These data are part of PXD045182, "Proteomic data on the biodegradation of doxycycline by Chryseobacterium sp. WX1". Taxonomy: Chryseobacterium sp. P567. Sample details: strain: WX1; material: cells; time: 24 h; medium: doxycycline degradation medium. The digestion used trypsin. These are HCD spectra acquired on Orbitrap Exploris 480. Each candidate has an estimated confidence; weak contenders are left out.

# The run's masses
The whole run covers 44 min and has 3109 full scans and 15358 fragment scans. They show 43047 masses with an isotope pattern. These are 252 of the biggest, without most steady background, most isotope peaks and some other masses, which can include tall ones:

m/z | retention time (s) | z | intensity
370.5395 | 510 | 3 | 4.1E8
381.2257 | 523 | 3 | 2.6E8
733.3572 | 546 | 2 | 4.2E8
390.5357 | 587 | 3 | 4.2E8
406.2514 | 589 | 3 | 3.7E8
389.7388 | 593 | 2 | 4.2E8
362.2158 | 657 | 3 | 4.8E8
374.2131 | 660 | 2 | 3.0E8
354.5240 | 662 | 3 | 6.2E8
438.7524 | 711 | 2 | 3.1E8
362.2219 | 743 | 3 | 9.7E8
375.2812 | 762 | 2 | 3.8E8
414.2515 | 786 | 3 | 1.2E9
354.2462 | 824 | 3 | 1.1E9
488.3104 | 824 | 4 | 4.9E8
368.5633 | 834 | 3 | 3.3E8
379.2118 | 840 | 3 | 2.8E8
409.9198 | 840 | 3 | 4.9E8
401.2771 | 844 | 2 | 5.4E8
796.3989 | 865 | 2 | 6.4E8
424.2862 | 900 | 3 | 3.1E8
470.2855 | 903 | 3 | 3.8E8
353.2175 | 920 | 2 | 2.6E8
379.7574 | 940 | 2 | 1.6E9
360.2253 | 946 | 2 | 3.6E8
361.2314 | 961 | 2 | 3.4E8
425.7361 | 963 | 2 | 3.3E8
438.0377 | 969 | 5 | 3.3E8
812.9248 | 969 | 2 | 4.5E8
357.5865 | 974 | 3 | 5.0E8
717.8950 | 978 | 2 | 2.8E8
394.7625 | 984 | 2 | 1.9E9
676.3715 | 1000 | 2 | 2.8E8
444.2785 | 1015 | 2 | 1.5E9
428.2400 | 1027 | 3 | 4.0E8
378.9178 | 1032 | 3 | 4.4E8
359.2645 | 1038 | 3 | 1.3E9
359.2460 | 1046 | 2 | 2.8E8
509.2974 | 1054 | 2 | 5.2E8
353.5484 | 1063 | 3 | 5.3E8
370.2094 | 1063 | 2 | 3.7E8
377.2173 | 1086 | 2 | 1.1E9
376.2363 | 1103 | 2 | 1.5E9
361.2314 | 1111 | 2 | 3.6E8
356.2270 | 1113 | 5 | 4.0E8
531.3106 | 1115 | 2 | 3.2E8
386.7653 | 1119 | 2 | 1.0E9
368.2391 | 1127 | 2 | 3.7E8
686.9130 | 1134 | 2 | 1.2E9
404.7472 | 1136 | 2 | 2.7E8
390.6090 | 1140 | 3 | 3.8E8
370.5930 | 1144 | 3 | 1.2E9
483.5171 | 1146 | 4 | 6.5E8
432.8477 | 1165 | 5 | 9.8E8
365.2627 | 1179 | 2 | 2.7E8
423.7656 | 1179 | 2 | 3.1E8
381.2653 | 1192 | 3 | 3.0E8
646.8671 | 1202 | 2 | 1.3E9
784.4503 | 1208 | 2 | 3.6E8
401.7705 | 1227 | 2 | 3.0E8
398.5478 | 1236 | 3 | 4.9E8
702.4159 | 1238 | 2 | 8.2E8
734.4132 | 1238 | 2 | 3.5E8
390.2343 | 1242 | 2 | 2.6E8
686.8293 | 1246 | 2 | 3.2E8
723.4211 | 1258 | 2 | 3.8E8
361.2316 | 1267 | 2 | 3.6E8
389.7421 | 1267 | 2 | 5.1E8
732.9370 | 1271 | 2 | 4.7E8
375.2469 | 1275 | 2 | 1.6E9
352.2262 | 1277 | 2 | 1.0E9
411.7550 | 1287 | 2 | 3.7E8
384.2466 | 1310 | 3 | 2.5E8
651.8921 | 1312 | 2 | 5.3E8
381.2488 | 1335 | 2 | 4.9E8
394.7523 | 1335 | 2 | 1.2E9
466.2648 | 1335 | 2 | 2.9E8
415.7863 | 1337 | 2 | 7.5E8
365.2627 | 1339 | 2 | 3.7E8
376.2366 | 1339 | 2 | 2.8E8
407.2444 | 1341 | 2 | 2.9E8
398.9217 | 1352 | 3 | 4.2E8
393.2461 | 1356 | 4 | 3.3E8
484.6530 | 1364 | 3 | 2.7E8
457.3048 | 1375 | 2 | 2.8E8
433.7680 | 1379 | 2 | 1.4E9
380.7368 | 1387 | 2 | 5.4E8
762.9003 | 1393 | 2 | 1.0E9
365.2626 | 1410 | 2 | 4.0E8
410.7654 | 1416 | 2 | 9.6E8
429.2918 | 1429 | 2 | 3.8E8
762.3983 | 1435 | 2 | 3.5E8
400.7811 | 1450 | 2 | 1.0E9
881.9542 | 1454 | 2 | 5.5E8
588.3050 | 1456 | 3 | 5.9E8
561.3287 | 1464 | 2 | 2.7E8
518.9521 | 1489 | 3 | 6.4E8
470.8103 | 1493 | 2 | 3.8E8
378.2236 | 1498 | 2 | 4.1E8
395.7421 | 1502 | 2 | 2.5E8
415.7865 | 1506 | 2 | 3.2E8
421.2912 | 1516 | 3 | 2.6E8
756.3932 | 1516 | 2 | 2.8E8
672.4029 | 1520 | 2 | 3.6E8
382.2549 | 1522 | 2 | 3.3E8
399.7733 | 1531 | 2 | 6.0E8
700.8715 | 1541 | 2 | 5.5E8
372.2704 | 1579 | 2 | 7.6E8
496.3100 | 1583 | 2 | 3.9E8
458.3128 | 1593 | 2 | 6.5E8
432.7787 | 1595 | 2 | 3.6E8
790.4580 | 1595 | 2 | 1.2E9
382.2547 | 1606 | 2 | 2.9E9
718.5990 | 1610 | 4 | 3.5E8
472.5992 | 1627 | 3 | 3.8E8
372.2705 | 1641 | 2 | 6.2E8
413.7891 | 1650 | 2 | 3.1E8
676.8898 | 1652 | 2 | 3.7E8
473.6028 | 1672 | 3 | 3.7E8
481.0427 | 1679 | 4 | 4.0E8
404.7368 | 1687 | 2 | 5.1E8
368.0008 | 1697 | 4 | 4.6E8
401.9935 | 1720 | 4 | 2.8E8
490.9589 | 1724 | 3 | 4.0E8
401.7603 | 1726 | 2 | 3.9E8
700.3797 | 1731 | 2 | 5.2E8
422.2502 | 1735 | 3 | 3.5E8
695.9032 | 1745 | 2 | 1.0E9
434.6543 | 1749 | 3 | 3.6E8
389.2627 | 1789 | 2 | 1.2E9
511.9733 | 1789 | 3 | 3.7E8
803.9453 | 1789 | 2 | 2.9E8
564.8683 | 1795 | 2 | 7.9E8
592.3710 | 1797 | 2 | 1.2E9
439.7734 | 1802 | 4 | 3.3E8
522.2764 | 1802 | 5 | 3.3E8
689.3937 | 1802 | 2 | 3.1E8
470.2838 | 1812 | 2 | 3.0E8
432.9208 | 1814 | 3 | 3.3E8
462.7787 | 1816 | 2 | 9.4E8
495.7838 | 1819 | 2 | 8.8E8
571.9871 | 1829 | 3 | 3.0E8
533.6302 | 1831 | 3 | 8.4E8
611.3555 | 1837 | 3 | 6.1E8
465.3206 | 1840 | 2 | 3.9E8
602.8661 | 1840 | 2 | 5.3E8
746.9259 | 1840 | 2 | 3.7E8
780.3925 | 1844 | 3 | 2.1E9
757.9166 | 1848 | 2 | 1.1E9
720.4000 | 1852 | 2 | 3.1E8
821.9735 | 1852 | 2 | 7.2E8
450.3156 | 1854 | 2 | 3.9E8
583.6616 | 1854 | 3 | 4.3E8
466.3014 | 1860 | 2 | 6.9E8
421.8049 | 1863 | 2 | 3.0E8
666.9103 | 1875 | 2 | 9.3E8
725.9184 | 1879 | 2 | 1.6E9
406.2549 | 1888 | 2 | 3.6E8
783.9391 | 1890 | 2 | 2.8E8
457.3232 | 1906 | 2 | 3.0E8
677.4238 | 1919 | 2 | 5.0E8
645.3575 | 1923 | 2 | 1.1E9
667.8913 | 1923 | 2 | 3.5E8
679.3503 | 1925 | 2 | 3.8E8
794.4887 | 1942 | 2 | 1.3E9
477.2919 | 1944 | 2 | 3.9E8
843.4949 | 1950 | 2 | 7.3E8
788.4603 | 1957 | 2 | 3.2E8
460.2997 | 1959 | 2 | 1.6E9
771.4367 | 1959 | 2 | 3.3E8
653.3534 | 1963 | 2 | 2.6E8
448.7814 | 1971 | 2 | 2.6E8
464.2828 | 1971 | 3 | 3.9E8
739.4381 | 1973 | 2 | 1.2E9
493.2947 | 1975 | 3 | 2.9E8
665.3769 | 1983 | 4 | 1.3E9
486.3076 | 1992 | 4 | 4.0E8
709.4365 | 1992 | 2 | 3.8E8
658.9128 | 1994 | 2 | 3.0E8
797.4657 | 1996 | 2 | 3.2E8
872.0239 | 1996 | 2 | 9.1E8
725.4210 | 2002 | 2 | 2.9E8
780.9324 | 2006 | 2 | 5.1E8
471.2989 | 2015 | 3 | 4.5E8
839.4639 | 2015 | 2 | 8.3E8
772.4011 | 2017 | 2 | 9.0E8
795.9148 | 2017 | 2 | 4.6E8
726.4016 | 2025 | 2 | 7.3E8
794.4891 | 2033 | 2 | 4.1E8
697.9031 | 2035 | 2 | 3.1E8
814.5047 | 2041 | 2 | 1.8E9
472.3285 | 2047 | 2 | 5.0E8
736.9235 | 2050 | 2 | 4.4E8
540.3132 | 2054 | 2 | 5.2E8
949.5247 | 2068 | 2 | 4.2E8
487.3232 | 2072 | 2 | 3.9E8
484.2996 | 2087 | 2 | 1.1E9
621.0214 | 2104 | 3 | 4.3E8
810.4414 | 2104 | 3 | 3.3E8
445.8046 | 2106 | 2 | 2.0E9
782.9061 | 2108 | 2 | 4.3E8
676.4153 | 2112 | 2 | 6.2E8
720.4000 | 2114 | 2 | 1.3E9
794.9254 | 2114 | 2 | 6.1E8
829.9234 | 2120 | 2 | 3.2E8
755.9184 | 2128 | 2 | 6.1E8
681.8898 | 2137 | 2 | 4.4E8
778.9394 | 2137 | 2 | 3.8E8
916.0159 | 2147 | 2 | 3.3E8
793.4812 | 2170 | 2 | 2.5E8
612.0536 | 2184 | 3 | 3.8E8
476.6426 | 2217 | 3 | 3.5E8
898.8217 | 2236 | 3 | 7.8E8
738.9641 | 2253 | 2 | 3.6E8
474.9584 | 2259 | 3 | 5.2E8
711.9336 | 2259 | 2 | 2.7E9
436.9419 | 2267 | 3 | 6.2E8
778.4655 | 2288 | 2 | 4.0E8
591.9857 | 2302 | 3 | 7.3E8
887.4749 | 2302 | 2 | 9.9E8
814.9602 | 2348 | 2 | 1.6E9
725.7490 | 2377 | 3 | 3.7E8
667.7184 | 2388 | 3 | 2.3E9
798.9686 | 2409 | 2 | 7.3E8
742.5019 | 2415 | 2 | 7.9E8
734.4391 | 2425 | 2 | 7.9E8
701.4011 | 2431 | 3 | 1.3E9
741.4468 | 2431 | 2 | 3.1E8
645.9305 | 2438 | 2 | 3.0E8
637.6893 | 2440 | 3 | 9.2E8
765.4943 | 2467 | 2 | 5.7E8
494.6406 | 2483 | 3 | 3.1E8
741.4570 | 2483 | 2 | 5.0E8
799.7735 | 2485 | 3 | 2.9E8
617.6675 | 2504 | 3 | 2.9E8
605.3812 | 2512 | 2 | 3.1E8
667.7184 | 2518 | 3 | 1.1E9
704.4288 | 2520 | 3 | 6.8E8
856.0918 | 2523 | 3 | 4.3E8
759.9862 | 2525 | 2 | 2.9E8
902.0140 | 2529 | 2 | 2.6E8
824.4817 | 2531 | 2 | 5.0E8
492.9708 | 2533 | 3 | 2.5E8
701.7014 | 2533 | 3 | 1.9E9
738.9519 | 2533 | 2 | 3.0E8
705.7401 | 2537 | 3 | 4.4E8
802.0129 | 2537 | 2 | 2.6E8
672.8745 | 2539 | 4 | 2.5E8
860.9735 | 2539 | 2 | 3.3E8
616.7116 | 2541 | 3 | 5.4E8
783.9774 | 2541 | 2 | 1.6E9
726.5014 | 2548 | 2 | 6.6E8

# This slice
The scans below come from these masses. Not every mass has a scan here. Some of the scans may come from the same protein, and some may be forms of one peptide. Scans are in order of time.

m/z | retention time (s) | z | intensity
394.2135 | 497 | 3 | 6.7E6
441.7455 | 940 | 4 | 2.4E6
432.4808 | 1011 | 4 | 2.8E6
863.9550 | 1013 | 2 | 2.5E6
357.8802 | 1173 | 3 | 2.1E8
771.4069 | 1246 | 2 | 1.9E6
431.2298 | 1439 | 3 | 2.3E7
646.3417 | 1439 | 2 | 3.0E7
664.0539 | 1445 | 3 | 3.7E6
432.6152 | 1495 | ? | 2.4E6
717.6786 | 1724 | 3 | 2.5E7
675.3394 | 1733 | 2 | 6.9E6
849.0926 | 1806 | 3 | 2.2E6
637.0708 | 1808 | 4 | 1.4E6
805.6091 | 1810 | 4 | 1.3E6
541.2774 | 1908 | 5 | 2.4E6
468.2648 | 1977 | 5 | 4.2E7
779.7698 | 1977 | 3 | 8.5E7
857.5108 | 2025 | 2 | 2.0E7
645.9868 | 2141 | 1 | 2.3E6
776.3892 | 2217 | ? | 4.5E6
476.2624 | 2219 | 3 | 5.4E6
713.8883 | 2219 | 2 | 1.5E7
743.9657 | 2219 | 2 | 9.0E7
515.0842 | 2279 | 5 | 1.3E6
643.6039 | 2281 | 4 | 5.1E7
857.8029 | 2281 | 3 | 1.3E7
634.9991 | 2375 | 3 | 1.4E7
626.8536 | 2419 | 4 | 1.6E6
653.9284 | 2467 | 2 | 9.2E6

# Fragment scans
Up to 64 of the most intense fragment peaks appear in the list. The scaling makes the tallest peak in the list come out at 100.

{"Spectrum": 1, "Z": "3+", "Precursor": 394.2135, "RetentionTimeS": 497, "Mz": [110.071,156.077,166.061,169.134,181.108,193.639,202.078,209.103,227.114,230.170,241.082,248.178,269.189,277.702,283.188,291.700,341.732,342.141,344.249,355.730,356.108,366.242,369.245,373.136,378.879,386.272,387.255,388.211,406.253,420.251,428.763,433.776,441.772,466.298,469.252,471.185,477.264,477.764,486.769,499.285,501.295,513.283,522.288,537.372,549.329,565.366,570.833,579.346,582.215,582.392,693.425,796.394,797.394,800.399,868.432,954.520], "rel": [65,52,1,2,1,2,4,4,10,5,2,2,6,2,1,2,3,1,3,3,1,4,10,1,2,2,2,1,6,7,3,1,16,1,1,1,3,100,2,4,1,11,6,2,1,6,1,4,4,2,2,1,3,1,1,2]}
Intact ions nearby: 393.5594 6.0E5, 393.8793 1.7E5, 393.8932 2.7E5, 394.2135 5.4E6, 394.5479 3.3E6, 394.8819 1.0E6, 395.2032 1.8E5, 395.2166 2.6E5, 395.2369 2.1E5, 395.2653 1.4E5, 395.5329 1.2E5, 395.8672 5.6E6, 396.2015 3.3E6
Best match: [TMT6plex]-RPVQEDAH 0.99
From: Translation initiation factor IF-3 (infC, A0A1Z3W0L9, Chryseobacterium indologenes)
Assigned peaks:
110.071 → H immonium
156.077 → y1+
193.639 → b1++
209.103 → y2-H2O+
227.114 → y2+
230.170 → cleaved tag
283.188 → b3-NH3++
291.700 → b3++
342.141 → y3+
355.730 → b4++
373.136 → int QED
386.272 → b1+
388.211 → parent-H2O+++
420.251 → b5++
466.298 → b2-NH3+
469.252 → b6-NH3++
471.185 → y4+
477.764 → b6++
513.283 → b7++
565.366 → b3-NH3+
582.215 → y5-NH3+
582.392 → b3+
693.425 → b4-NH3+
954.520 → b6+

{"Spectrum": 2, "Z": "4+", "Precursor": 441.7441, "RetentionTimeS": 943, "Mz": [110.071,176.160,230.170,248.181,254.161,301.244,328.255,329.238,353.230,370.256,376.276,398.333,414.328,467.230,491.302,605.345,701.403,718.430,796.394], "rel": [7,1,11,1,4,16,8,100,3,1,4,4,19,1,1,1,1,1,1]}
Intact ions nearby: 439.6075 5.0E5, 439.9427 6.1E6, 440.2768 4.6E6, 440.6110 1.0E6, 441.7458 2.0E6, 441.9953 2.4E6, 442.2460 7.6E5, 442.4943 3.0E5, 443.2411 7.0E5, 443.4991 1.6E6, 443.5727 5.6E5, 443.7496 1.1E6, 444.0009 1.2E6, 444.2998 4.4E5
Best match: RPVQEDAHLINDK[TMT6plex] 0.90
From: Translation initiation factor IF-3 (infC, A0A1Z3W0L9, Chryseobacterium indologenes)
Assigned peaks:
110.071 → H immonium
230.170 → cleaved tag
254.161 → b2+
353.230 → b3+
376.276 → y1+
467.230 → b8++
491.302 → y2+
605.345 → y3+
701.403 → y4-NH3+
718.430 → y4+
796.394 → b7+

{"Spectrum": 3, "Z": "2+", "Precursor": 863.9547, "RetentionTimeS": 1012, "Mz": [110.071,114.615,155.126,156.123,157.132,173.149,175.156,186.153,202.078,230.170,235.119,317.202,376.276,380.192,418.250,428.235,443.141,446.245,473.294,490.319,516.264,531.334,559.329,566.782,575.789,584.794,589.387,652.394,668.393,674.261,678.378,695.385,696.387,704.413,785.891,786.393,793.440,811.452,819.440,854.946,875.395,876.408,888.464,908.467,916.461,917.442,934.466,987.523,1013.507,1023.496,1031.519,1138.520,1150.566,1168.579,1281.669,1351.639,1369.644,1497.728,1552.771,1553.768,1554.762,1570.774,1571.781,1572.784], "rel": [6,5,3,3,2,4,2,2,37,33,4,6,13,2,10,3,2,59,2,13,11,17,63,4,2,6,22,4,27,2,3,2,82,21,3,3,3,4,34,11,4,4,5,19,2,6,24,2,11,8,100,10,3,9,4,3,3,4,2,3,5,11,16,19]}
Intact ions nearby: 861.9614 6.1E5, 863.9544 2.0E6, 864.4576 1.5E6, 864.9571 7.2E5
Best match: [TMT6plex]-SEIHPN[Deamidated]DDVNK[TMT6plex] 0.99
From: Fumarate hydratase class II (fumC, A0A411DP64, Chryseobacterium indologenes)
Assigned peaks:
110.071 → H immonium
230.170 → cleaved tag
235.119 → int HP
317.202 → b1+
376.276 → y1+
380.192 → int EIH
418.250 → a2+
428.235 → b2-H2O+
443.141 → int PN[Deamidated]DD
446.245 → b2+
473.294 → y2-NH3+
490.319 → y2+
516.264 → y7++
531.334 → a3+
559.329 → b3+
575.789 → y8-H2O++
584.794 → y8++
589.387 → y3+
668.393 → a4+
678.378 → b4-H2O+
696.387 → b4+
704.413 → y4+
793.440 → b5+
819.440 → y5+
854.946 → parent-H2O++
908.467 → b6+
916.461 → y6-H2O+
917.442 → y6-NH3+
934.466 → y6+
1013.507 → y7-H2O+
1023.496 → b7+
1031.519 → y7+
1138.520 → b8+
1150.566 → y8-H2O+
1168.579 → y8+
1281.669 → y9+
1351.639 → b10+

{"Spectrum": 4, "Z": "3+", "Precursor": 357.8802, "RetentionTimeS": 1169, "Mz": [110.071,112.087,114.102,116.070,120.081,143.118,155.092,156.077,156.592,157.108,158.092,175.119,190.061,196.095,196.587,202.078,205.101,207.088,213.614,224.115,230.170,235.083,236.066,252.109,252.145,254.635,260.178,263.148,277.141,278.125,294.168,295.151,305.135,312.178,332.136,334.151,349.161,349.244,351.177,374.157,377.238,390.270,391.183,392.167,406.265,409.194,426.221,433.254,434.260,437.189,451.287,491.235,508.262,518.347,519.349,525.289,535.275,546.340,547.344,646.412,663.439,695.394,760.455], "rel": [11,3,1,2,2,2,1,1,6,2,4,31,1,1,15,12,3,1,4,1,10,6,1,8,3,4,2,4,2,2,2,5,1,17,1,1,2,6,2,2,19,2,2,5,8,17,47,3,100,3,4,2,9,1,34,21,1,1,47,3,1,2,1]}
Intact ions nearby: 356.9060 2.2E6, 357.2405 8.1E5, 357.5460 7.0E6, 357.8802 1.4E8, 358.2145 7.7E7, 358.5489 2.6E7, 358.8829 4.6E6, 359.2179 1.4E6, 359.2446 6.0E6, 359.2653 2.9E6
Best match: [TMT6plex]-FGIVNHR 0.99
From: ROK family protein (EU348_19665, A0A411DSD4, Chryseobacterium indologenes)
Assigned peaks:
110.071 → H immonium
112.087 → R-NH3 immonium
120.081 → F immonium
156.592 → y2++
157.108 → y1-H2O+
158.092 → y1-NH3+
175.119 → y1+
205.101 → y3-NH3++
213.614 → y3++
224.115 → int NH-CO
230.170 → cleaved tag
252.109 → int NH
254.635 → y4-NH3++
263.148 → y4++
294.168 → y2-H2O+
295.151 → y2-NH3+
312.178 → y2+
349.244 → a1+
351.177 → int VNH
377.238 → b1+
406.265 → a2+
409.194 → y3-NH3+
426.221 → y3+
434.260 → b2+
508.262 → y4-NH3+
519.349 → a3+
525.289 → y4+
547.344 → b3+
646.412 → b4+
695.394 → y6+
760.455 → b5+

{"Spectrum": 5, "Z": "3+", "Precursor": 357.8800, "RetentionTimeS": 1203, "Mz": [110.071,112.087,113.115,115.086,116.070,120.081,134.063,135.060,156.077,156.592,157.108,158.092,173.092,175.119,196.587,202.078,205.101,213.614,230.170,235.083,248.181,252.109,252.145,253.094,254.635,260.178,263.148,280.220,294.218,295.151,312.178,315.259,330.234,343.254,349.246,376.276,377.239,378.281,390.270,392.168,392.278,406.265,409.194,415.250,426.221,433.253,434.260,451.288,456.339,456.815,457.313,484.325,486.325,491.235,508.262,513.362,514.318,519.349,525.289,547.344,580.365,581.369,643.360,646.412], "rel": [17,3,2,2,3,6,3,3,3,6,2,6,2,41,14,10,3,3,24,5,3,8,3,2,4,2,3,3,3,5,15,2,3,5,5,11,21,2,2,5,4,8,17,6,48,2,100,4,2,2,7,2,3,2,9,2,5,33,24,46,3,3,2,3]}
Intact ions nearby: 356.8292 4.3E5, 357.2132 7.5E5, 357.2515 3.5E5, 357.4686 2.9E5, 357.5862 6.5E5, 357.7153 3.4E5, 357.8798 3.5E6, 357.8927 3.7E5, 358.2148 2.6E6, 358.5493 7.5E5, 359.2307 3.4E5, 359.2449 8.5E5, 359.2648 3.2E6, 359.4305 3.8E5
The same precursor as scan 4. Shared peaks include that scan's b4+, y1+, y2+, y2++, y3+, y3++, y4+ and y4++.
Best match: [TMT6plex]-FGIVNHR 0.99
From: ROK family protein (EU348_19665, A0A411DSD4, Chryseobacterium indologenes)
Assigned peaks:
110.071 → H immonium
112.087 → R-NH3 immonium
120.081 → F immonium
156.592 → y2++
157.108 → y1-H2O+
158.092 → y1-NH3+
175.119 → y1+
205.101 → y3-NH3++
213.614 → y3++
230.170 → cleaved tag
252.109 → int NH
254.635 → y4-NH3++
263.148 → y4++
295.151 → y2-NH3+
312.178 → y2+
349.246 → a1+
377.239 → b1+
406.265 → a2+
409.194 → y3-NH3+
426.221 → y3+
434.260 → b2+
508.262 → y4-NH3+
519.349 → a3+
525.289 → y4+
547.344 → b3+
646.412 → b4+

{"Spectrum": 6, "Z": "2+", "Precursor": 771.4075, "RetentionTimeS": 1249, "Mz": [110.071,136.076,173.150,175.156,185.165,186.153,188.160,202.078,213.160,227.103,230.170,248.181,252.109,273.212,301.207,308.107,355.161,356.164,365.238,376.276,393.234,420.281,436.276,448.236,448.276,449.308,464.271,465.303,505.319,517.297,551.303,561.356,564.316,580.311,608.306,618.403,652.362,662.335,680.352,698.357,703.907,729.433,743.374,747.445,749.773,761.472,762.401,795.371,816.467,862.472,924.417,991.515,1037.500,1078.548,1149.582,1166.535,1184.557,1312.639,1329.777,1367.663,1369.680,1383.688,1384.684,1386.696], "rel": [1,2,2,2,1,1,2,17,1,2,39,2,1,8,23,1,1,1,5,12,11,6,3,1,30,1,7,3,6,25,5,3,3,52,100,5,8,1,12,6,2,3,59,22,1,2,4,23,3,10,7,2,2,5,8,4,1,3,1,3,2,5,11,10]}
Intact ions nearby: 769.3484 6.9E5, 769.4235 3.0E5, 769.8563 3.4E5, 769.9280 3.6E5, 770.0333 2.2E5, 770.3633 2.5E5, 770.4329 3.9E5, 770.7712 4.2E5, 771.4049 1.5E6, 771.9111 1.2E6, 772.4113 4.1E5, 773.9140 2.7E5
Best match: [TMT6plex]-YASEN[Deamidated]EIEK[TMT6plex] 0.99
From: Cytochrome c oxidase accessory protein CcoG (ccoG, A0AAD0YWJ2, Chryseobacterium indologenes)
Assigned peaks:
136.076 → Y immonium
230.170 → cleaved tag
365.238 → a1+
376.276 → y1+
393.234 → b1+
436.276 → a2+
464.271 → b2+
505.319 → y2+
551.303 → b3+
618.403 → y3+
662.335 → b4-H2O+
680.352 → b4+
729.433 → y4-H2O+
747.445 → y4+
762.401 → parent-H2O++
795.371 → b5+
862.472 → y5+
924.417 → b6+
991.515 → y6+
1037.500 → b7+
1078.548 → y7+
1149.582 → y8+
1166.535 → b8+

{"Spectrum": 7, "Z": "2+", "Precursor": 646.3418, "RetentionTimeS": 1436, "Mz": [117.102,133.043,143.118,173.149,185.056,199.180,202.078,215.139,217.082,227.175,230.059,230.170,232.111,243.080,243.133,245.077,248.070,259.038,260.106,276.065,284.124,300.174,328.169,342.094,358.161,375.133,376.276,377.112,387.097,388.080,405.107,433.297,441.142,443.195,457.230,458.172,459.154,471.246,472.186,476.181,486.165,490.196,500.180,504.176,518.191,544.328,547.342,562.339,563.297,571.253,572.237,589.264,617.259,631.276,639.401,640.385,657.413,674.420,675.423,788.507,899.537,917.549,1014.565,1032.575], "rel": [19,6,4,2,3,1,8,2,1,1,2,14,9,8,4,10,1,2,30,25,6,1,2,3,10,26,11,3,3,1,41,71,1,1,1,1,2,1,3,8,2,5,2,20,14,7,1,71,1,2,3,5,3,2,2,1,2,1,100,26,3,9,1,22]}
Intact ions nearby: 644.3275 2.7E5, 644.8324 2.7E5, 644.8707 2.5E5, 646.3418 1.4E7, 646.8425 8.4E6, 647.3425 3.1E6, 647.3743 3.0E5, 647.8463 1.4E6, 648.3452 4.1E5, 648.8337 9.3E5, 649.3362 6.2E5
Best match: VC[Carbamidomethyl]DEILEGK[TMT6plex] 0.99
From: Fumarate hydratase class II (fumC, A0A411DP64, Chryseobacterium indologenes)
Assigned peaks:
133.043 → C(cam) immonium
199.180 → int IL-CO
215.139 → int EI-CO
217.082 → int DE-CO
227.175 → int IL
230.170 → cleaved tag
232.111 → a2+
243.133 → int EI
245.077 → int DE
248.070 → int C[Carbamidomethyl]D-CO
260.106 → b2+
276.065 → int C[Carbamidomethyl]D
358.161 → int DEI
375.133 → b3+
376.276 → y1+
387.097 → int C[Carbamidomethyl]DE-H2O
405.107 → int C[Carbamidomethyl]DE
433.297 → y2+
471.246 → int DEIL
476.181 → a4+
486.165 → b4-H2O+
504.176 → b4+
518.191 → int C[Carbamidomethyl]DEI
544.328 → y3-H2O+
562.339 → y3+
589.264 → a5+
617.259 → b5+
657.413 → y4-H2O+
675.423 → y4+
788.507 → y5+
899.537 → y6-H2O+
917.549 → y6+
1014.565 → y7-H2O+
1032.575 → y7+

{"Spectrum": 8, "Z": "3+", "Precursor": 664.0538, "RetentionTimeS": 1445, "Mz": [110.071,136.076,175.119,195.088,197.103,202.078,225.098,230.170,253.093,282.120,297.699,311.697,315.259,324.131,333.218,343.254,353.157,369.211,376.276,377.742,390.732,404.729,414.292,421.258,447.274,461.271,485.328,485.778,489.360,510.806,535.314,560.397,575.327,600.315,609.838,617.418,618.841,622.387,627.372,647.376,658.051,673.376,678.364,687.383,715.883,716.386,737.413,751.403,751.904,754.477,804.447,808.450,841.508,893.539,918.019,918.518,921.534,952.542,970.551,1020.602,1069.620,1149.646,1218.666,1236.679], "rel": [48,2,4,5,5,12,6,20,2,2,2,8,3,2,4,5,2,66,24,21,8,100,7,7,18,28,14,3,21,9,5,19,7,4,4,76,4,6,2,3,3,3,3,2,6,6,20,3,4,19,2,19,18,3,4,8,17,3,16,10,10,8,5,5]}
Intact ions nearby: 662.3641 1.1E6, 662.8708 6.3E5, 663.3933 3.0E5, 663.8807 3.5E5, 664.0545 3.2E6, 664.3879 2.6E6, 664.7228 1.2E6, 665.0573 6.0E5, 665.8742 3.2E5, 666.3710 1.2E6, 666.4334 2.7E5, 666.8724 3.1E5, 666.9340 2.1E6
Best match: [TMT6plex]-LAAHDAIVESHGALK[TMT6plex] 0.99
From: Fumarate hydratase class II (fumC, A0A411DP64, Chryseobacterium indologenes)
Assigned peaks:
110.071 → H immonium
195.088 → int HG
197.103 → int SH-CO
225.098 → int SH
230.170 → cleaved tag
253.093 → int HD
282.120 → int SHG
311.697 → b4++
315.259 → a1+
324.131 → int AHD
343.254 → b1+
353.157 → int SHGA
369.211 → b5++
376.276 → y1+
377.742 → y5++
404.729 → b6++
414.292 → b2+
421.258 → y6++
461.271 → b7++
485.328 → b3+
485.778 → y7++
489.360 → y2+
510.806 → b8++
535.314 → y8++
560.397 → y3+
575.327 → b9++
609.838 → b10-H2O++
617.418 → y4+
618.841 → b10++
622.387 → b4+
627.372 → y10++
658.051 → parent-H2O+++
678.364 → b11-H2O++
715.883 → b12++
716.386 → b12++ M+1
737.413 → b5+
751.403 → b13++
751.904 → b13++ M+1
754.477 → y5+
808.450 → b6+
841.508 → y6+
893.539 → a7+
921.534 → b7+
952.542 → y7-H2O+
970.551 → y7+
1020.602 → b8+
1069.620 → y8+
1149.646 → b9+
1218.666 → b10-H2O+
1236.679 → b10+

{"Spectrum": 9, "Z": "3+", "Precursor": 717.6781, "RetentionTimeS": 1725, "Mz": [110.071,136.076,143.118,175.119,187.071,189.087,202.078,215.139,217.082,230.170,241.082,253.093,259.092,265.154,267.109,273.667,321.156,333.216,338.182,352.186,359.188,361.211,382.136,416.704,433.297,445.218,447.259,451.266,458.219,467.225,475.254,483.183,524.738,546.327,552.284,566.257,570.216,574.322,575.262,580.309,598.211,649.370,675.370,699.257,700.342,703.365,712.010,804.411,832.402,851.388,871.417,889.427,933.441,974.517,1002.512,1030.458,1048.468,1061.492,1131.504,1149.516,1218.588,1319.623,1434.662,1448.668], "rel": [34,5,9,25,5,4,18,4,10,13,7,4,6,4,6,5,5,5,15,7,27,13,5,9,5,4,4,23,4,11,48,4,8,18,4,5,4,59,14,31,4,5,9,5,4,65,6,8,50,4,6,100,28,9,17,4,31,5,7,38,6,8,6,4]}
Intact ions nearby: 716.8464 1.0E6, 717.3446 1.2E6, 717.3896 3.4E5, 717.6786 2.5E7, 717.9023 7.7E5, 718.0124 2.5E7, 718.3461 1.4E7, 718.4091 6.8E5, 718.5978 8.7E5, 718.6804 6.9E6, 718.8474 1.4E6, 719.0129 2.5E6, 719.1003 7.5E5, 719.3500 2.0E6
Best match: [TMT6plex]-MNVEEGLTDTDHEIYR 0.99
From: GTPase Der (der, A0A3G5Z0D3, Chryseobacterium indologenes)
Assigned peaks:
110.071 → H immonium
136.076 → Y immonium
175.119 → y1+
187.071 → int EG
189.087 → int TD-CO
215.139 → int LT
217.082 → int TD
230.170 → cleaved tag
241.082 → int EE-H2O
253.093 → int DH
259.092 → int EE
267.109 → int HE
321.156 → y2-NH3+
333.216 → a1+
338.182 → y2+
359.188 → y5++
361.211 → b1+
382.136 → int DHE
416.704 → y6++
447.259 → a2+
451.266 → y3+
467.225 → y7++
475.254 → b2+
483.183 → int TDHE
524.738 → y8++
546.327 → a3+
566.257 → y9-H2O++
574.322 → b3+
575.262 → y9++
580.309 → y4+
675.370 → a4+
700.342 → y5-NH3+
703.365 → b4+
712.010 → parent-NH3+++
804.411 → a5+
832.402 → b5+
871.417 → b6-H2O+
889.427 → b6+
933.441 → y7+
974.517 → a7+
1002.512 → b7+
1030.458 → y8-H2O+
1048.468 → y8+
1131.504 → y9-H2O+
1149.516 → y9+
1218.588 → b9+
1319.623 → b10+
1434.662 → b11+
1448.668 → y12+

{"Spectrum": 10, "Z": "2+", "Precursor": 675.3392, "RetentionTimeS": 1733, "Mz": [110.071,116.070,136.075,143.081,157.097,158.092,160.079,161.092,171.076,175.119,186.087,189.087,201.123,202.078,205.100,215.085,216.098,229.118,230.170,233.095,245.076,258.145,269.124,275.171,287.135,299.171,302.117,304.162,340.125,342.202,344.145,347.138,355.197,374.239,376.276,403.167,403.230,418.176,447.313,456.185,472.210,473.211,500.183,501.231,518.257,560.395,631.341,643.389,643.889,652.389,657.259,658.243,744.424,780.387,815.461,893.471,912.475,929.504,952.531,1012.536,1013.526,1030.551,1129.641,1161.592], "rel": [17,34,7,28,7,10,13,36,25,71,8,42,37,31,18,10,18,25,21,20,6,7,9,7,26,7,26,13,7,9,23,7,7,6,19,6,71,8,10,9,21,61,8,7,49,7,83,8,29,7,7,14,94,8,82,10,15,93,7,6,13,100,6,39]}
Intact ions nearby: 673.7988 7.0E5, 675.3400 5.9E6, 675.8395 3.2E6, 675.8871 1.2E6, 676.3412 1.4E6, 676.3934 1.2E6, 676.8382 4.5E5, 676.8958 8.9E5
Best match: STMTNALLDVER 0.99
From: GTPase Der (der, A0A3G5Z0D3, Chryseobacterium indologenes)
Assigned peaks:
158.092 → y1-NH3+
161.092 → a2+
171.076 → b2-H2O+
175.119 → y1+
186.087 → int NA
189.087 → b2+
201.123 → int LD-CO
205.100 → int TM-CO
215.085 → int TM-H2O
216.098 → int TN
229.118 → int LD
233.095 → int TM
287.135 → y2-NH3+
299.171 → int NAL
302.117 → b3-H2O+
304.162 → y2+
342.202 → int LLD
344.145 → int DVE
347.138 → int MTN
403.167 → b4-H2O+
403.230 → y3+
418.176 → int MTNA
501.231 → y4-NH3+
518.257 → y4+
631.341 → y5+
744.424 → y6+
815.461 → y7+
912.475 → y8-NH3+
929.504 → y8+
1012.536 → y9-H2O+
1013.526 → y9-NH3+
1030.551 → y9+
1161.592 → y10+

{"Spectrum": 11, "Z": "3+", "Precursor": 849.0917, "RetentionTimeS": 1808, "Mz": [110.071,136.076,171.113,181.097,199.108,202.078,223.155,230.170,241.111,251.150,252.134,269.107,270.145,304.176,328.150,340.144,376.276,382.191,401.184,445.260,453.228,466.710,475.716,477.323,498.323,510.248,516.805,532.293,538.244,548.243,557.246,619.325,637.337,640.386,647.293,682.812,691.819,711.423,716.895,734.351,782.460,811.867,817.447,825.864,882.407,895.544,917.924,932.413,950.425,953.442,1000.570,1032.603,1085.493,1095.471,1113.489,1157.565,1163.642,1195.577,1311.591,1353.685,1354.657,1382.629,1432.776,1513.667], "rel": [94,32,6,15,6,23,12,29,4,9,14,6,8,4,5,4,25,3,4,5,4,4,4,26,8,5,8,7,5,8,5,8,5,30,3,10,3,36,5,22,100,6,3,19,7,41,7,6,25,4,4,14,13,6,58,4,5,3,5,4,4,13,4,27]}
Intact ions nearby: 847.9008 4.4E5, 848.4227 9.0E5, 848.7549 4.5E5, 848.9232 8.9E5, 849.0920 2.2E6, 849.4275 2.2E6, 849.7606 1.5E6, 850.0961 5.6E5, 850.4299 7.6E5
Best match: [TMT6plex]-SQSSN[Deamidated]DTYPTAMHIAAYTK[TMT6plex] 0.99
From: Fumarate hydratase class II (fumC, A0A411DP64, Chryseobacterium indologenes)
Assigned peaks:
110.071 → H immonium
136.076 → Y immonium
171.113 → int PT-CO
181.097 → int PT-H2O
199.108 → int PT
223.155 → int HI-CO
230.170 → cleaved tag
241.111 → int MH-CO
251.150 → int HI
252.134 → int PTA-H2O
269.107 → int MH
270.145 → int PTA
340.144 → int AMH
376.276 → y1+
382.191 → int MHI
401.184 → int PTAM
445.260 → b2+
453.228 → int AMHI
477.323 → y2+
516.805 → y7++
532.293 → b3+
538.244 → int PTAMH
619.325 → b4+
640.386 → y3+
711.423 → y4+
716.895 → y11++
734.351 → b5+
782.460 → y5+
825.864 → b13++
882.407 → b14++
895.544 → y6+
917.924 → b15++
932.413 → b7-H2O+
950.425 → b7+
953.442 → b16++
1032.603 → y7+
1085.493 → b18++
1095.471 → b8-H2O+
1113.489 → b8+
1163.642 → y8+
1311.591 → b10+
1382.629 → b11+
1432.776 → y11+
1513.667 → b12+

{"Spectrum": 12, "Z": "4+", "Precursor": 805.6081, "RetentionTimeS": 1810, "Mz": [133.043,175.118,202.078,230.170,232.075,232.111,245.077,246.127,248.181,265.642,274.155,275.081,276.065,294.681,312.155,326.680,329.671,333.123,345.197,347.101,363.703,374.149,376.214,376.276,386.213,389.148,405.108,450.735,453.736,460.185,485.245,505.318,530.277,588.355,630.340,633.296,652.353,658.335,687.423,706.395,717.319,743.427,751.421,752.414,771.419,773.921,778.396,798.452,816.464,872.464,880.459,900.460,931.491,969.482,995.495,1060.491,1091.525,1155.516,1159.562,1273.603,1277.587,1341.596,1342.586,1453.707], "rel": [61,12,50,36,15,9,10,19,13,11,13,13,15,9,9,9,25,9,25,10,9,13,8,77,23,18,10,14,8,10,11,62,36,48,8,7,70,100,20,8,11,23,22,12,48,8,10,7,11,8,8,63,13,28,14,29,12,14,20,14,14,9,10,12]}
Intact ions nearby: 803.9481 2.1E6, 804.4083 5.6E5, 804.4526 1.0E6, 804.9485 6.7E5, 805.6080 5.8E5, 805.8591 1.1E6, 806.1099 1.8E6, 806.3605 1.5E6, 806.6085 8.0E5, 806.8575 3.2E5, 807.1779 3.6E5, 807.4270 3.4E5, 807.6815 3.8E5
Best match: [TMT6plex]-DGQQLEC[Carbamidomethyl]VNC[Carbamidomethyl]TAC[Carbamidomethyl]IDAC[Carbamidomethyl]DEVM[Oxidation]EK[TMT6plex] 0.99
From: a variant or close relative of Cytochrome c oxidase accessory protein CcoG (ccoG, A0AAD0YWJ2, Chryseobacterium indologenes)
Assigned peaks:
133.043 → C(cam) immonium
230.170 → cleaved tag
232.075 → int AC[Carbamidomethyl]
245.077 → int DE
275.081 → int NC[Carbamidomethyl]
276.065 → int C[Carbamidomethyl]D
294.681 → y3-CH4SO++
326.680 → y3++
333.123 → int C[Carbamidomethyl]TA
345.197 → b1+
347.101 → int DAC[Carbamidomethyl]
374.149 → int C[Carbamidomethyl]VN
376.214 → y4++
376.276 → y1+
389.148 → int EC[Carbamidomethyl]V
405.108 → int C[Carbamidomethyl]DE
460.185 → int AC[Carbamidomethyl]ID
505.318 → y2+
530.277 → b3+
588.355 → y3-CH4SO+
630.340 → a4+
652.353 → y3+
658.335 → b4+
687.423 → y4-CH4SO+
743.427 → a5+
751.421 → y4+
771.419 → b5+
816.464 → y5-CH4SO+
872.464 → a6+
880.459 → y5+
900.460 → b6+
931.491 → y6-CH4SO+
995.495 → y6+
1060.491 → b7+
1091.525 → y7-CH4SO+
1155.516 → y7+
1159.562 → b8+
1273.603 → b9+
1277.587 → y9-CH4SO+
1341.596 → y9+

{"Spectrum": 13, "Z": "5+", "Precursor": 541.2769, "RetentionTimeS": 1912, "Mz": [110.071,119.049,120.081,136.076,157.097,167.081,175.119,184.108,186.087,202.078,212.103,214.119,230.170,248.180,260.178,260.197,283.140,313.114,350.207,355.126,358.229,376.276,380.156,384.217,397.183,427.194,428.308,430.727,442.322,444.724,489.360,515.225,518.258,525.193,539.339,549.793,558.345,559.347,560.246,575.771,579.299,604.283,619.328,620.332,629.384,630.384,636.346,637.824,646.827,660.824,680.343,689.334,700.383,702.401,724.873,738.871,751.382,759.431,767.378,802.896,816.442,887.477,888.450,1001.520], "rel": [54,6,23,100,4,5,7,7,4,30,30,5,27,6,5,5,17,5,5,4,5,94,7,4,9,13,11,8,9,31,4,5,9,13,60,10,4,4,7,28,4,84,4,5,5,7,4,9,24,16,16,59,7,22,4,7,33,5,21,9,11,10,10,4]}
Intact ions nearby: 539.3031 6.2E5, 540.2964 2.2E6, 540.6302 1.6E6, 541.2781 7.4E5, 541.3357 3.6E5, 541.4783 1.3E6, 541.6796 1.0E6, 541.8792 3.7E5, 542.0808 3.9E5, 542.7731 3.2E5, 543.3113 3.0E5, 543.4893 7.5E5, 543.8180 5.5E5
Best match: [TMT6plex]-YGTEAHFDGIGVGAPNANYYK[TMT6plex] 0.99
From: ROK family protein (EU348_19665, A0A411DSD4, Chryseobacterium indologenes)
Assigned peaks:
110.071 → H immonium
120.081 → F immonium
136.076 → Y immonium
157.097 → int GV
184.108 → int PN-CO
186.087 → int NA
212.103 → int PN
214.119 → int GVG
230.170 → cleaved tag
283.140 → int APN
376.276 → y1+
397.183 → int PNAN
444.724 → b6++
518.258 → b7++
539.339 → y2+
549.793 → y7++
560.246 → int PNANY
575.771 → b8++
604.283 → b9++
660.824 → b10++
680.343 → b4+
689.334 → b11++
702.401 → y3+
738.871 → b12++
751.382 → b5+
767.378 → b13++
802.896 → b14++
816.442 → y4+
887.477 → y5+
1001.520 → y6+

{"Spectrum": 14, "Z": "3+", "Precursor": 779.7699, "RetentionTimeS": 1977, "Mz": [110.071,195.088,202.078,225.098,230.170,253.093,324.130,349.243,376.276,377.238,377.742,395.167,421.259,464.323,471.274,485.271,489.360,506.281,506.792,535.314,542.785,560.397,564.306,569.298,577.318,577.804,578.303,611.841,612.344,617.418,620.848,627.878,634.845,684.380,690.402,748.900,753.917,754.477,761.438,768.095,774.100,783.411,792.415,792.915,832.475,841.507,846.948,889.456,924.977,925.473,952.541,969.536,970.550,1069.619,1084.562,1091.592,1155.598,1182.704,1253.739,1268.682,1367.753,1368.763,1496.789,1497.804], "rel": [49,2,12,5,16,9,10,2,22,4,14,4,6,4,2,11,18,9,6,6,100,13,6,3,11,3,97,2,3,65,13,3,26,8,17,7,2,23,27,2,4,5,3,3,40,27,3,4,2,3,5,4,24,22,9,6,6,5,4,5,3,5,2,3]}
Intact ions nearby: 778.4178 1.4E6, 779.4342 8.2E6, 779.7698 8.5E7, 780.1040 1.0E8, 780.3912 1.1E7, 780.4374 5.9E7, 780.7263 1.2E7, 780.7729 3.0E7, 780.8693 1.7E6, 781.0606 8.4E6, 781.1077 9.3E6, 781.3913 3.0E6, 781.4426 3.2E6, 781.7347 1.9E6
Compared with scan 8, this peptide measures about 347.15 Da heavier. Shared peaks include scan 8's y4+, y5+, y5++, y6+, y6++, y7+, y8+ and y8++. Moved by the same mass, divided by the ion's charge: scan 8's b1+ to 690.402 (b4+ here), b2+ to 761.438 (b5+ here), b3+ to 832.475 (b6+ here), b4+ to 969.536 (b7+ here), b4++ to 485.271 (b7++ here).
Best match: [TMT6plex]-FEALAAHDAIVESHGALK[TMT6plex] 0.99
From: Fumarate hydratase class II (fumC, A0A411DP64, Chryseobacterium indologenes)
Assigned peaks:
110.071 → H immonium
195.088 → int HG
225.098 → int SH
230.170 → cleaved tag
253.093 → int HD
324.130 → int AHD
349.243 → a1+
376.276 → y1+
377.238 → b1+
377.742 → y5++
395.167 → int AAHD
421.259 → y6++
485.271 → b7++
489.360 → y2+
506.281 → b2+
535.314 → y8++
542.785 → b8++
560.397 → y3+
569.298 → b9-H2O++
577.318 → b3+
578.303 → b9++
617.418 → y4+
634.845 → b10++
684.380 → b11++
690.402 → b4+
748.900 → b12++
754.477 → y5+
761.438 → b5+
774.100 → parent-NH3+++
783.411 → b13-H2O++
792.415 → b13++
792.915 → b13++ M+1
832.475 → b6+
841.507 → y6+
889.456 → b15++
924.977 → b16++
925.473 → b16++ M+1
952.541 → y7-H2O+
969.536 → b7+
970.550 → y7+
1069.619 → y8+
1084.562 → b8+
1155.598 → b9+
1182.704 → y9+
1253.739 → y10+
1268.682 → b10+
1367.753 → b11+
1368.763 → y11+
1496.789 → b12+
1497.804 → b12+ M+1

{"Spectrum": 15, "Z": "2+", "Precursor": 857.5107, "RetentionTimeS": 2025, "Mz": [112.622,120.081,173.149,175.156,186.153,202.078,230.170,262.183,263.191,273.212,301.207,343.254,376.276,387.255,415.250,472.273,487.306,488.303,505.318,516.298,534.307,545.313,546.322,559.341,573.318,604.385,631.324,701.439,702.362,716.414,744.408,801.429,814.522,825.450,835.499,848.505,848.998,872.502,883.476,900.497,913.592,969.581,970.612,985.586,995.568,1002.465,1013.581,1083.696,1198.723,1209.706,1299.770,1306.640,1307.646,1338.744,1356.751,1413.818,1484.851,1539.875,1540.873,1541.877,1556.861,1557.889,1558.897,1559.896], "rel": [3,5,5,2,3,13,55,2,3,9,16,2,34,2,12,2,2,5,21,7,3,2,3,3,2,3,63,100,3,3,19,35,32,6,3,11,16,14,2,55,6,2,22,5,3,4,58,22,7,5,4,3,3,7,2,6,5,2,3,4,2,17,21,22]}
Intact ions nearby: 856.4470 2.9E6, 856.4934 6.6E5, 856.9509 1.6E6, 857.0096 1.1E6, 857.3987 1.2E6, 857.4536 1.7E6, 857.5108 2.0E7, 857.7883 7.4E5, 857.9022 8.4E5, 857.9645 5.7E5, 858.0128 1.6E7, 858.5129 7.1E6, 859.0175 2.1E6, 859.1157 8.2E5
Best match: [TMT6plex]-ANTDLGVLPVEK[TMT6plex] 0.99
From: Fumarate hydratase class II (fumC, A0A411DP64, Chryseobacterium indologenes)
Assigned peaks:
230.170 → cleaved tag
273.212 → a1+
301.207 → b1+
376.276 → y1+
387.255 → a2+
415.250 → b2+
487.306 → y2-H2O+
488.303 → a3+
505.318 → y2+
516.298 → b3+
604.385 → y3+
631.324 → b4+
701.439 → y4+
716.414 → a5+
744.408 → b5+
801.429 → b6+
814.522 → y5+
848.505 → parent-H2O++
848.998 → parent-NH3++
872.502 → a7+
883.476 → b7-NH3+
900.497 → b7+
913.592 → y6+
970.612 → y7+
985.586 → a8+
995.568 → b8-H2O+
1013.581 → b8+
1083.696 → y8+
1198.723 → y9+
1209.706 → b10+
1299.770 → y10+
1338.744 → b11+
1413.818 → y11+

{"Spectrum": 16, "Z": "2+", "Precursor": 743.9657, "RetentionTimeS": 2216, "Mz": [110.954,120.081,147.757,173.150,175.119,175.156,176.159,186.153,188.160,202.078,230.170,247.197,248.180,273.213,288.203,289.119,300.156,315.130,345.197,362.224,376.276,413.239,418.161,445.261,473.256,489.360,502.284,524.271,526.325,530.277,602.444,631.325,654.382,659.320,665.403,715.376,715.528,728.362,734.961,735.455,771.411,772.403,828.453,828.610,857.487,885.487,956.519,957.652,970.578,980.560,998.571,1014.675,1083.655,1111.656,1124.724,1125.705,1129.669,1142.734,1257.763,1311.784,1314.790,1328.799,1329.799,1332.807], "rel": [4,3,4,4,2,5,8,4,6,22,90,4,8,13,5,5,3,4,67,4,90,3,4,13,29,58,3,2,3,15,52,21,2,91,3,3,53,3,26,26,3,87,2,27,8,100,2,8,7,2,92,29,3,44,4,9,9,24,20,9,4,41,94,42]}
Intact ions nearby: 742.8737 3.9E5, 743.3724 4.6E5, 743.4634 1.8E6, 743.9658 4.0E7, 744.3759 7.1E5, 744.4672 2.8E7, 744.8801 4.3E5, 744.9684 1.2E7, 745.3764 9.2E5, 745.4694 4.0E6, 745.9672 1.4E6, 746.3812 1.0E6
Best match: [TMT6plex]-DQGEILLLK[TMT6plex] 0.99
From: Translation initiation factor IF-3 (infC, A0A1Z3W0L9, Chryseobacterium indologenes)
Assigned peaks:
230.170 → cleaved tag
300.156 → int GEI
315.130 → int QGE
345.197 → b1+
376.276 → y1+
413.239 → int GEIL
445.261 → a2+
473.256 → b2+
489.360 → y2+
502.284 → a3+
530.277 → b3+
602.444 → y3+
631.325 → a4+
659.320 → b4+
715.528 → y4+
734.961 → parent-H2O++
735.455 → parent-NH3++
772.403 → b5+
828.610 → y5+
857.487 → a6+
885.487 → b6+
957.652 → y6+
970.578 → a7+
980.560 → b7-H2O+
998.571 → b7+
1014.675 → y7+
1083.655 → a8+
1111.656 → b8+
1124.724 → y8-H2O+
1125.705 → y8-NH3+
1142.734 → y8+

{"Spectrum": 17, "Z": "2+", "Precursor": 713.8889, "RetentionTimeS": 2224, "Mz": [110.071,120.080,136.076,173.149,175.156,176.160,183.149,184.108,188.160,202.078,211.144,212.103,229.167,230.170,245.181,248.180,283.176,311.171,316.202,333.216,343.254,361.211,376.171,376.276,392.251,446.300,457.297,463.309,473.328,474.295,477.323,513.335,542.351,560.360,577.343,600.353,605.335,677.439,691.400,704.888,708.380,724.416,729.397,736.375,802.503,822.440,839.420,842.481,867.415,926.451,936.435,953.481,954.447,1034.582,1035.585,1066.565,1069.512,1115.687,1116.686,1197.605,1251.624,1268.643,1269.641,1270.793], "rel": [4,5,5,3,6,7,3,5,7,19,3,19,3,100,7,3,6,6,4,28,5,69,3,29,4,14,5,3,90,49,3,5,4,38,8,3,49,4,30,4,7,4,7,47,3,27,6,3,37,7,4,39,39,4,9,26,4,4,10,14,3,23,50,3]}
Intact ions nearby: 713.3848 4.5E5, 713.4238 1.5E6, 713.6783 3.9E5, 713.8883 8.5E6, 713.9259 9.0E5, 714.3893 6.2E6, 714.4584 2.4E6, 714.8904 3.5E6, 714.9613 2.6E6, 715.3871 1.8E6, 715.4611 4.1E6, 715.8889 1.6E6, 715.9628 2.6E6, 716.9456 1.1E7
Best match: [TMT6plex]-MIMMMSPK[TMT6plex] 0.99
From: Translation initiation factor IF-3 (infC, A0A1Z3W0L9, Chryseobacterium indologenes)
Assigned peaks:
230.170 → cleaved tag
333.216 → a1+
361.211 → b1+
376.171 → int IMM
376.276 → y1+
446.300 → a2+
473.328 → y2+
474.295 → b2+
542.351 → y3-H2O+
560.360 → y3+
577.343 → a3+
605.335 → b3+
691.400 → y4+
704.888 → parent-H2O++
708.380 → a4+
736.375 → b4+
822.440 → y5+
839.420 → a5+
867.415 → b5+
926.451 → a6+
936.435 → b6-H2O+
953.481 → y6+
954.447 → b6+
1066.565 → y7+

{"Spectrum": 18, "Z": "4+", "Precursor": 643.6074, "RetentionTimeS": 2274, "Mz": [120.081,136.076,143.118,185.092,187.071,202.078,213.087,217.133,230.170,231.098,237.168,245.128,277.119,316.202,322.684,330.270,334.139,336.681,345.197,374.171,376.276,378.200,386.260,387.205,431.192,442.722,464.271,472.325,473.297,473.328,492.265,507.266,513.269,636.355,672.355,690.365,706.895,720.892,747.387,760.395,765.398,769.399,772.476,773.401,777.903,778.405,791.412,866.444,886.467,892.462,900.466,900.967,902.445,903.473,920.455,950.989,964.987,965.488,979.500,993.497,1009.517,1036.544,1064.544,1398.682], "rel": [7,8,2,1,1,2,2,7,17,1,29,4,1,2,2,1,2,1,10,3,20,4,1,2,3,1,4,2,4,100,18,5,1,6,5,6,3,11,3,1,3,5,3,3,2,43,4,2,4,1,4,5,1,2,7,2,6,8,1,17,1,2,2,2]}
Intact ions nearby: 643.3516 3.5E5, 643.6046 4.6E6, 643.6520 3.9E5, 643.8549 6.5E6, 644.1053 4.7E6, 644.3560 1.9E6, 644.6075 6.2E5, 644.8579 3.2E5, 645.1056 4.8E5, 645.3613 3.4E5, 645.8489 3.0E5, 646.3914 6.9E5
Best match: [TMT6plex]-DFPTTEYK[TMT6plex]DPFEGLPK[TMT6plex] 0.90
From: GTPase Der (der, A0A3G5Z0D3, Chryseobacterium indologenes)
Assigned peaks:
120.081 → F immonium
136.076 → Y immonium
185.092 → int DP-CO
187.071 → int EG
213.087 → int DP
217.133 → int FP-CO
230.170 → cleaved tag
231.098 → int TE
237.168 → y2++
245.128 → int FP
277.119 → int FE
334.139 → int FEG
345.197 → b1+
374.171 → int PFE
376.276 → y1+
431.192 → int PFEG
464.271 → a2+
473.328 → y2+
492.265 → b2+
636.355 → int YK[TMT6plex]D
672.355 → b4-H2O+
690.365 → b4+
720.892 → b8++
765.398 → int EYK[TMT6plex]D
769.399 → b9-H2O++
772.476 → y5+
773.401 → b5-H2O+
778.405 → b9++
791.412 → b5+
892.462 → a6+
900.466 → b11++
900.967 → b11++ M+1
902.445 → b6-H2O+
920.455 → b6+
964.987 → b12++
965.488 → b12++ M+1
993.497 → b13++

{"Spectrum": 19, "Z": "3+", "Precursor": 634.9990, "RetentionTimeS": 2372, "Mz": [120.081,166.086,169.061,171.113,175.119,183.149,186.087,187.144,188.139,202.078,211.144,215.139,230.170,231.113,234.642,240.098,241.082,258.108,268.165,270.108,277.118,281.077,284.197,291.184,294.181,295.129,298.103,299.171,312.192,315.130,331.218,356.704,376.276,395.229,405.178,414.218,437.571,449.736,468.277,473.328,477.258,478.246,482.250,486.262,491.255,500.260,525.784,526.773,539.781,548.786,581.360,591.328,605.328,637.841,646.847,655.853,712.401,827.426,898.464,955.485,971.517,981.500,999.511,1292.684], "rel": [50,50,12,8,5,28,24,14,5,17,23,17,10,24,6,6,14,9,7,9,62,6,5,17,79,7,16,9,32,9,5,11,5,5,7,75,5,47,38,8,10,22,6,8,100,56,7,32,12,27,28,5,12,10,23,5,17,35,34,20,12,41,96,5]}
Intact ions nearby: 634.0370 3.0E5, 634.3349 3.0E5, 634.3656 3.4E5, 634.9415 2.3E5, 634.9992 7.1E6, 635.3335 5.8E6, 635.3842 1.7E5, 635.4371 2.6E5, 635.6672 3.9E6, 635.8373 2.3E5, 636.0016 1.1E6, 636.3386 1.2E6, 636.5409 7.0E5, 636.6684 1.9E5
Best match: [TMT6plex]-THLMDATPLTLGQEF 0.99
From: Fumarate hydratase class II (fumC, A0A411DP64, Chryseobacterium indologenes)
Assigned peaks:
120.081 → F immonium
166.086 → y1+
171.113 → int LG
183.149 → int PL-CO
186.087 → int GQ
187.144 → int LT-CO
211.144 → int PL
215.139 → int LT
230.170 → cleaved tag
234.642 → b2++
240.098 → int QE-H2O
258.108 → int QE
277.118 → y2-H2O+
291.184 → b3++
294.181 → int TPL-H2O
295.129 → y2+
299.171 → int LGQ
312.192 → int TPL
315.130 → int GQE
331.218 → b1+
356.704 → b4++
405.178 → y3-H2O+
414.218 → b5++
449.736 → b6++
468.277 → b2+
491.255 → b7-H2O++
500.260 → b7++
539.781 → b8-H2O++
548.786 → b8++
581.360 → b3+
605.328 → b9++
646.847 → b10-H2O++
655.853 → b10++
712.401 → b4+
827.426 → b5+
898.464 → b6+
971.517 → a7+
981.500 → b7-H2O+
999.511 → b7+
1292.684 → b10-H2O+

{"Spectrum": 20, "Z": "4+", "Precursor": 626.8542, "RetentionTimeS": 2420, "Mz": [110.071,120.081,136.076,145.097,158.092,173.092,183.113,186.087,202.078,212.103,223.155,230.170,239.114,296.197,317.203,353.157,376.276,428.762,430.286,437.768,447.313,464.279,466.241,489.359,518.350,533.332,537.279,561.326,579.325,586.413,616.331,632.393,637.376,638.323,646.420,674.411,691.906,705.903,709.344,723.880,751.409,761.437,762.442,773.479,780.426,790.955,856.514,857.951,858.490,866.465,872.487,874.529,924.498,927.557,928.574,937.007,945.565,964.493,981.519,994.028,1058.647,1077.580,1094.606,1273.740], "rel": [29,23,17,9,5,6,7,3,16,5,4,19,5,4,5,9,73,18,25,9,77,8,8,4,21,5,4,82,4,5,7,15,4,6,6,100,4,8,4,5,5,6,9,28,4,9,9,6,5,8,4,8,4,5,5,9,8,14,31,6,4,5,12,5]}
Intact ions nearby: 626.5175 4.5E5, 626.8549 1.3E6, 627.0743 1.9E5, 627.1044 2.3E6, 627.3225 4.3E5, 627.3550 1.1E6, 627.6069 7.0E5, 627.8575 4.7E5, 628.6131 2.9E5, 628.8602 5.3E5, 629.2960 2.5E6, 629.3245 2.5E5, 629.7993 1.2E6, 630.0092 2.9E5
Best match: [TMT6plex]-SLMLVTALNTHIGYENAAK[TMT6plex] 0.99
From: Fumarate hydratase class II (fumC, A0A411DP64, Chryseobacterium indologenes)
Assigned peaks:
110.071 → H immonium
136.076 → Y immonium
145.097 → int TA-CO
158.092 → int NA-CO
173.092 → int TA
186.087 → int NA
230.170 → cleaved tag
239.114 → int TH
317.203 → b1+
353.157 → int NTH
376.276 → y1+
430.286 → b2+
447.313 → y2+
466.241 → int LNTH
518.350 → y3+
533.332 → a3+
561.326 → b3+
616.331 → y9++
632.393 → y4+
646.420 → a4+
674.411 → b4+
705.903 → b11++
723.880 → y11++
761.437 → y5+
762.442 → b12++
773.479 → b5+
780.426 → y12++
790.955 → b13++
856.514 → b6-H2O+
857.951 → y14-NH3++
866.465 → y14++
872.487 → b14++
874.529 → b6+
924.498 → y6+
927.557 → b7-H2O+
937.007 → b15++
945.565 → b7+
964.493 → y7-NH3+
981.519 → y7+
994.028 → b16++
1058.647 → b8+
1077.580 → y8-NH3+
1094.606 → y8+
1273.740 → b10+

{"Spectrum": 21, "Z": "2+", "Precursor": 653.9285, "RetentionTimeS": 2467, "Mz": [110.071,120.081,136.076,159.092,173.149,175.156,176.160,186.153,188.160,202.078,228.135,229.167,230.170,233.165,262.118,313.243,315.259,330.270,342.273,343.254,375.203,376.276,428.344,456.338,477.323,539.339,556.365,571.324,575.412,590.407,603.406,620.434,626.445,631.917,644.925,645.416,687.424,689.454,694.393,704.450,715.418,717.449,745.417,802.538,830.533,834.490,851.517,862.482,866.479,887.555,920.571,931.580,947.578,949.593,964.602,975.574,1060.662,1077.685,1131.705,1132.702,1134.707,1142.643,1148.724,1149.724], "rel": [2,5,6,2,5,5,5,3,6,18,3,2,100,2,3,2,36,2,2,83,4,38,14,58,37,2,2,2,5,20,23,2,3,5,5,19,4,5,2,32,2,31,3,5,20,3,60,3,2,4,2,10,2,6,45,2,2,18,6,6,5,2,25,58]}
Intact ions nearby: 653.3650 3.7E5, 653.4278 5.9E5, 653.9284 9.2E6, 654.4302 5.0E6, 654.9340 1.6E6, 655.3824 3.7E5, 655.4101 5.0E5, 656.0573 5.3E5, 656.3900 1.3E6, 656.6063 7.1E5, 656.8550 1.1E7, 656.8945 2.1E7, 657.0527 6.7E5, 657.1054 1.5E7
Best match: [TMT6plex]-LIFNLTK[TMT6plex] 0.85
From: NAD(P)/FAD-dependent oxidoreductase (EU348_05130, A0A411DJR1, Chryseobacterium indologenes)
Assigned peaks:
120.081 → F immonium
228.135 → int NL
230.170 → cleaved tag
262.118 → int FN
315.259 → a1+
343.254 → b1+
375.203 → int IFN
376.276 → y1+
428.344 → a2+
456.338 → b2+
477.323 → y2+
575.412 → a3+
590.407 → y3+
603.406 → b3+
644.925 → parent-H2O++
645.416 → parent-NH3++
687.424 → y4-NH3+
689.454 → a4+
704.450 → y4+
717.449 → b4+
802.538 → a5+
830.533 → b5+
834.490 → y5-NH3+
851.517 → y5+
931.580 → b6+
947.578 → y6-NH3+
964.602 → y6+

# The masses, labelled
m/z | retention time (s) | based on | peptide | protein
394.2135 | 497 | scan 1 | [TMT6plex]-RPVQEDAH | infC
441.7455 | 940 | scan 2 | RPVQEDAHLINDK[TMT6plex] | infC
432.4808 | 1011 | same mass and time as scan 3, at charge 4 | [TMT6plex]-SEIHPN[Deamidated]DDVNK[TMT6plex] | fumC
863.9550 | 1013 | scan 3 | [TMT6plex]-SEIHPN[Deamidated]DDVNK[TMT6plex] | fumC
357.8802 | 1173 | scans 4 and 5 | [TMT6plex]-FGIVNHR | ROK family protein (A0A411DSD4)
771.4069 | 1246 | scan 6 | [TMT6plex]-YASEN[Deamidated]EIEK[TMT6plex] | ccoG
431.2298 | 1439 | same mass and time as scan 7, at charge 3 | VC[Carbamidomethyl]DEILEGK[TMT6plex] | fumC
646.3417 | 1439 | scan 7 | VC[Carbamidomethyl]DEILEGK[TMT6plex] | fumC
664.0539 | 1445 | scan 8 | [TMT6plex]-LAAHDAIVESHGALK[TMT6plex] | fumC
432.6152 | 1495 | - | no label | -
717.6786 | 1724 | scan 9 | [TMT6plex]-MNVEEGLTDTDHEIYR | der
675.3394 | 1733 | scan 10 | STMTNALLDVER | der
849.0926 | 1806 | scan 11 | [TMT6plex]-SQSSN[Deamidated]DTYPTAMHIAAYTK[TMT6plex] | fumC
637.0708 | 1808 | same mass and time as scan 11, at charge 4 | [TMT6plex]-SQSSN[Deamidated]DTYPTAMHIAAYTK[TMT6plex] | fumC
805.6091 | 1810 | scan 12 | [TMT6plex]-DGQQLEC[Carbamidomethyl]VNC[Carbamidomethyl]TAC[Carbamidomethyl]IDAC[Carbamidomethyl]DEVM[Oxidation]EK[TMT6plex] | a variant or close relative of ccoG
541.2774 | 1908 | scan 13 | [TMT6plex]-YGTEAHFDGIGVGAPNANYYK[TMT6plex] | ROK family protein (A0A411DSD4)
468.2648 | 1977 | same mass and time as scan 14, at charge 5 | [TMT6plex]-FEALAAHDAIVESHGALK[TMT6plex] | fumC
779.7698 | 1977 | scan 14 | [TMT6plex]-FEALAAHDAIVESHGALK[TMT6plex] | fumC
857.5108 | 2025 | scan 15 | [TMT6plex]-ANTDLGVLPVEK[TMT6plex] | fumC
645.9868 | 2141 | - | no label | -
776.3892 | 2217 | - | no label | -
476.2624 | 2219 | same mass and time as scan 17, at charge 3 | [TMT6plex]-MIMMMSPK[TMT6plex] | infC
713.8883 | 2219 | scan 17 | [TMT6plex]-MIMMMSPK[TMT6plex] | infC
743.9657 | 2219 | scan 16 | [TMT6plex]-DQGEILLLK[TMT6plex] | infC
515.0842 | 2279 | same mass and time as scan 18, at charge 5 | [TMT6plex]-DFPTTEYK[TMT6plex]DPFEGLPK[TMT6plex] | der
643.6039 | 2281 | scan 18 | [TMT6plex]-DFPTTEYK[TMT6plex]DPFEGLPK[TMT6plex] | der
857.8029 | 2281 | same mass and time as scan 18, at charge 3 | [TMT6plex]-DFPTTEYK[TMT6plex]DPFEGLPK[TMT6plex] | der
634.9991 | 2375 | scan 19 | [TMT6plex]-THLMDATPLTLGQEF | fumC
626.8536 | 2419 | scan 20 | [TMT6plex]-SLMLVTALNTHIGYENAAK[TMT6plex] | fumC
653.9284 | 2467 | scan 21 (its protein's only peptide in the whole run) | [TMT6plex]-LIFNLTK[TMT6plex] | NAD(P)/FAD-dependent oxidoreductase (A0A411DJR1) (rests on one peptide)

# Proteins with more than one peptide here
- Scans 1, 2, 16 and 17: 4 peptides of Translation initiation factor IF-3 (infC, A0A1Z3W0L9, Chryseobacterium indologenes). These scans cover residues 13-25, 145-153 and 175-182 of its 186 residues.
- Scans 3, 7, 8, 11, 14, 15, 19 and 20: 8 peptides of Fumarate hydratase class II (fumC, A0A411DP64, Chryseobacterium indologenes). These scans cover residues 58-69, 76-84, 126-155, 187-201, 265-282 and 405-423 of its 464 residues.
- Scans 4, 5 and 13: 2 peptides of ROK family protein (EU348_19665, A0A411DSD4, Chryseobacterium indologenes). These scans cover residues 23-29 and 64-84 of its 322 residues.
- Scans 6 and 12: 2 peptides of Cytochrome c oxidase accessory protein CcoG (ccoG, A0AAD0YWJ2, Chryseobacterium indologenes) or of its close relatives.
- Scans 9, 10 and 18: 3 peptides of GTPase Der (der, A0A3G5Z0D3, Chryseobacterium indologenes). These scans cover residues 90-105, 162-177 and 189-200 of its 436 residues.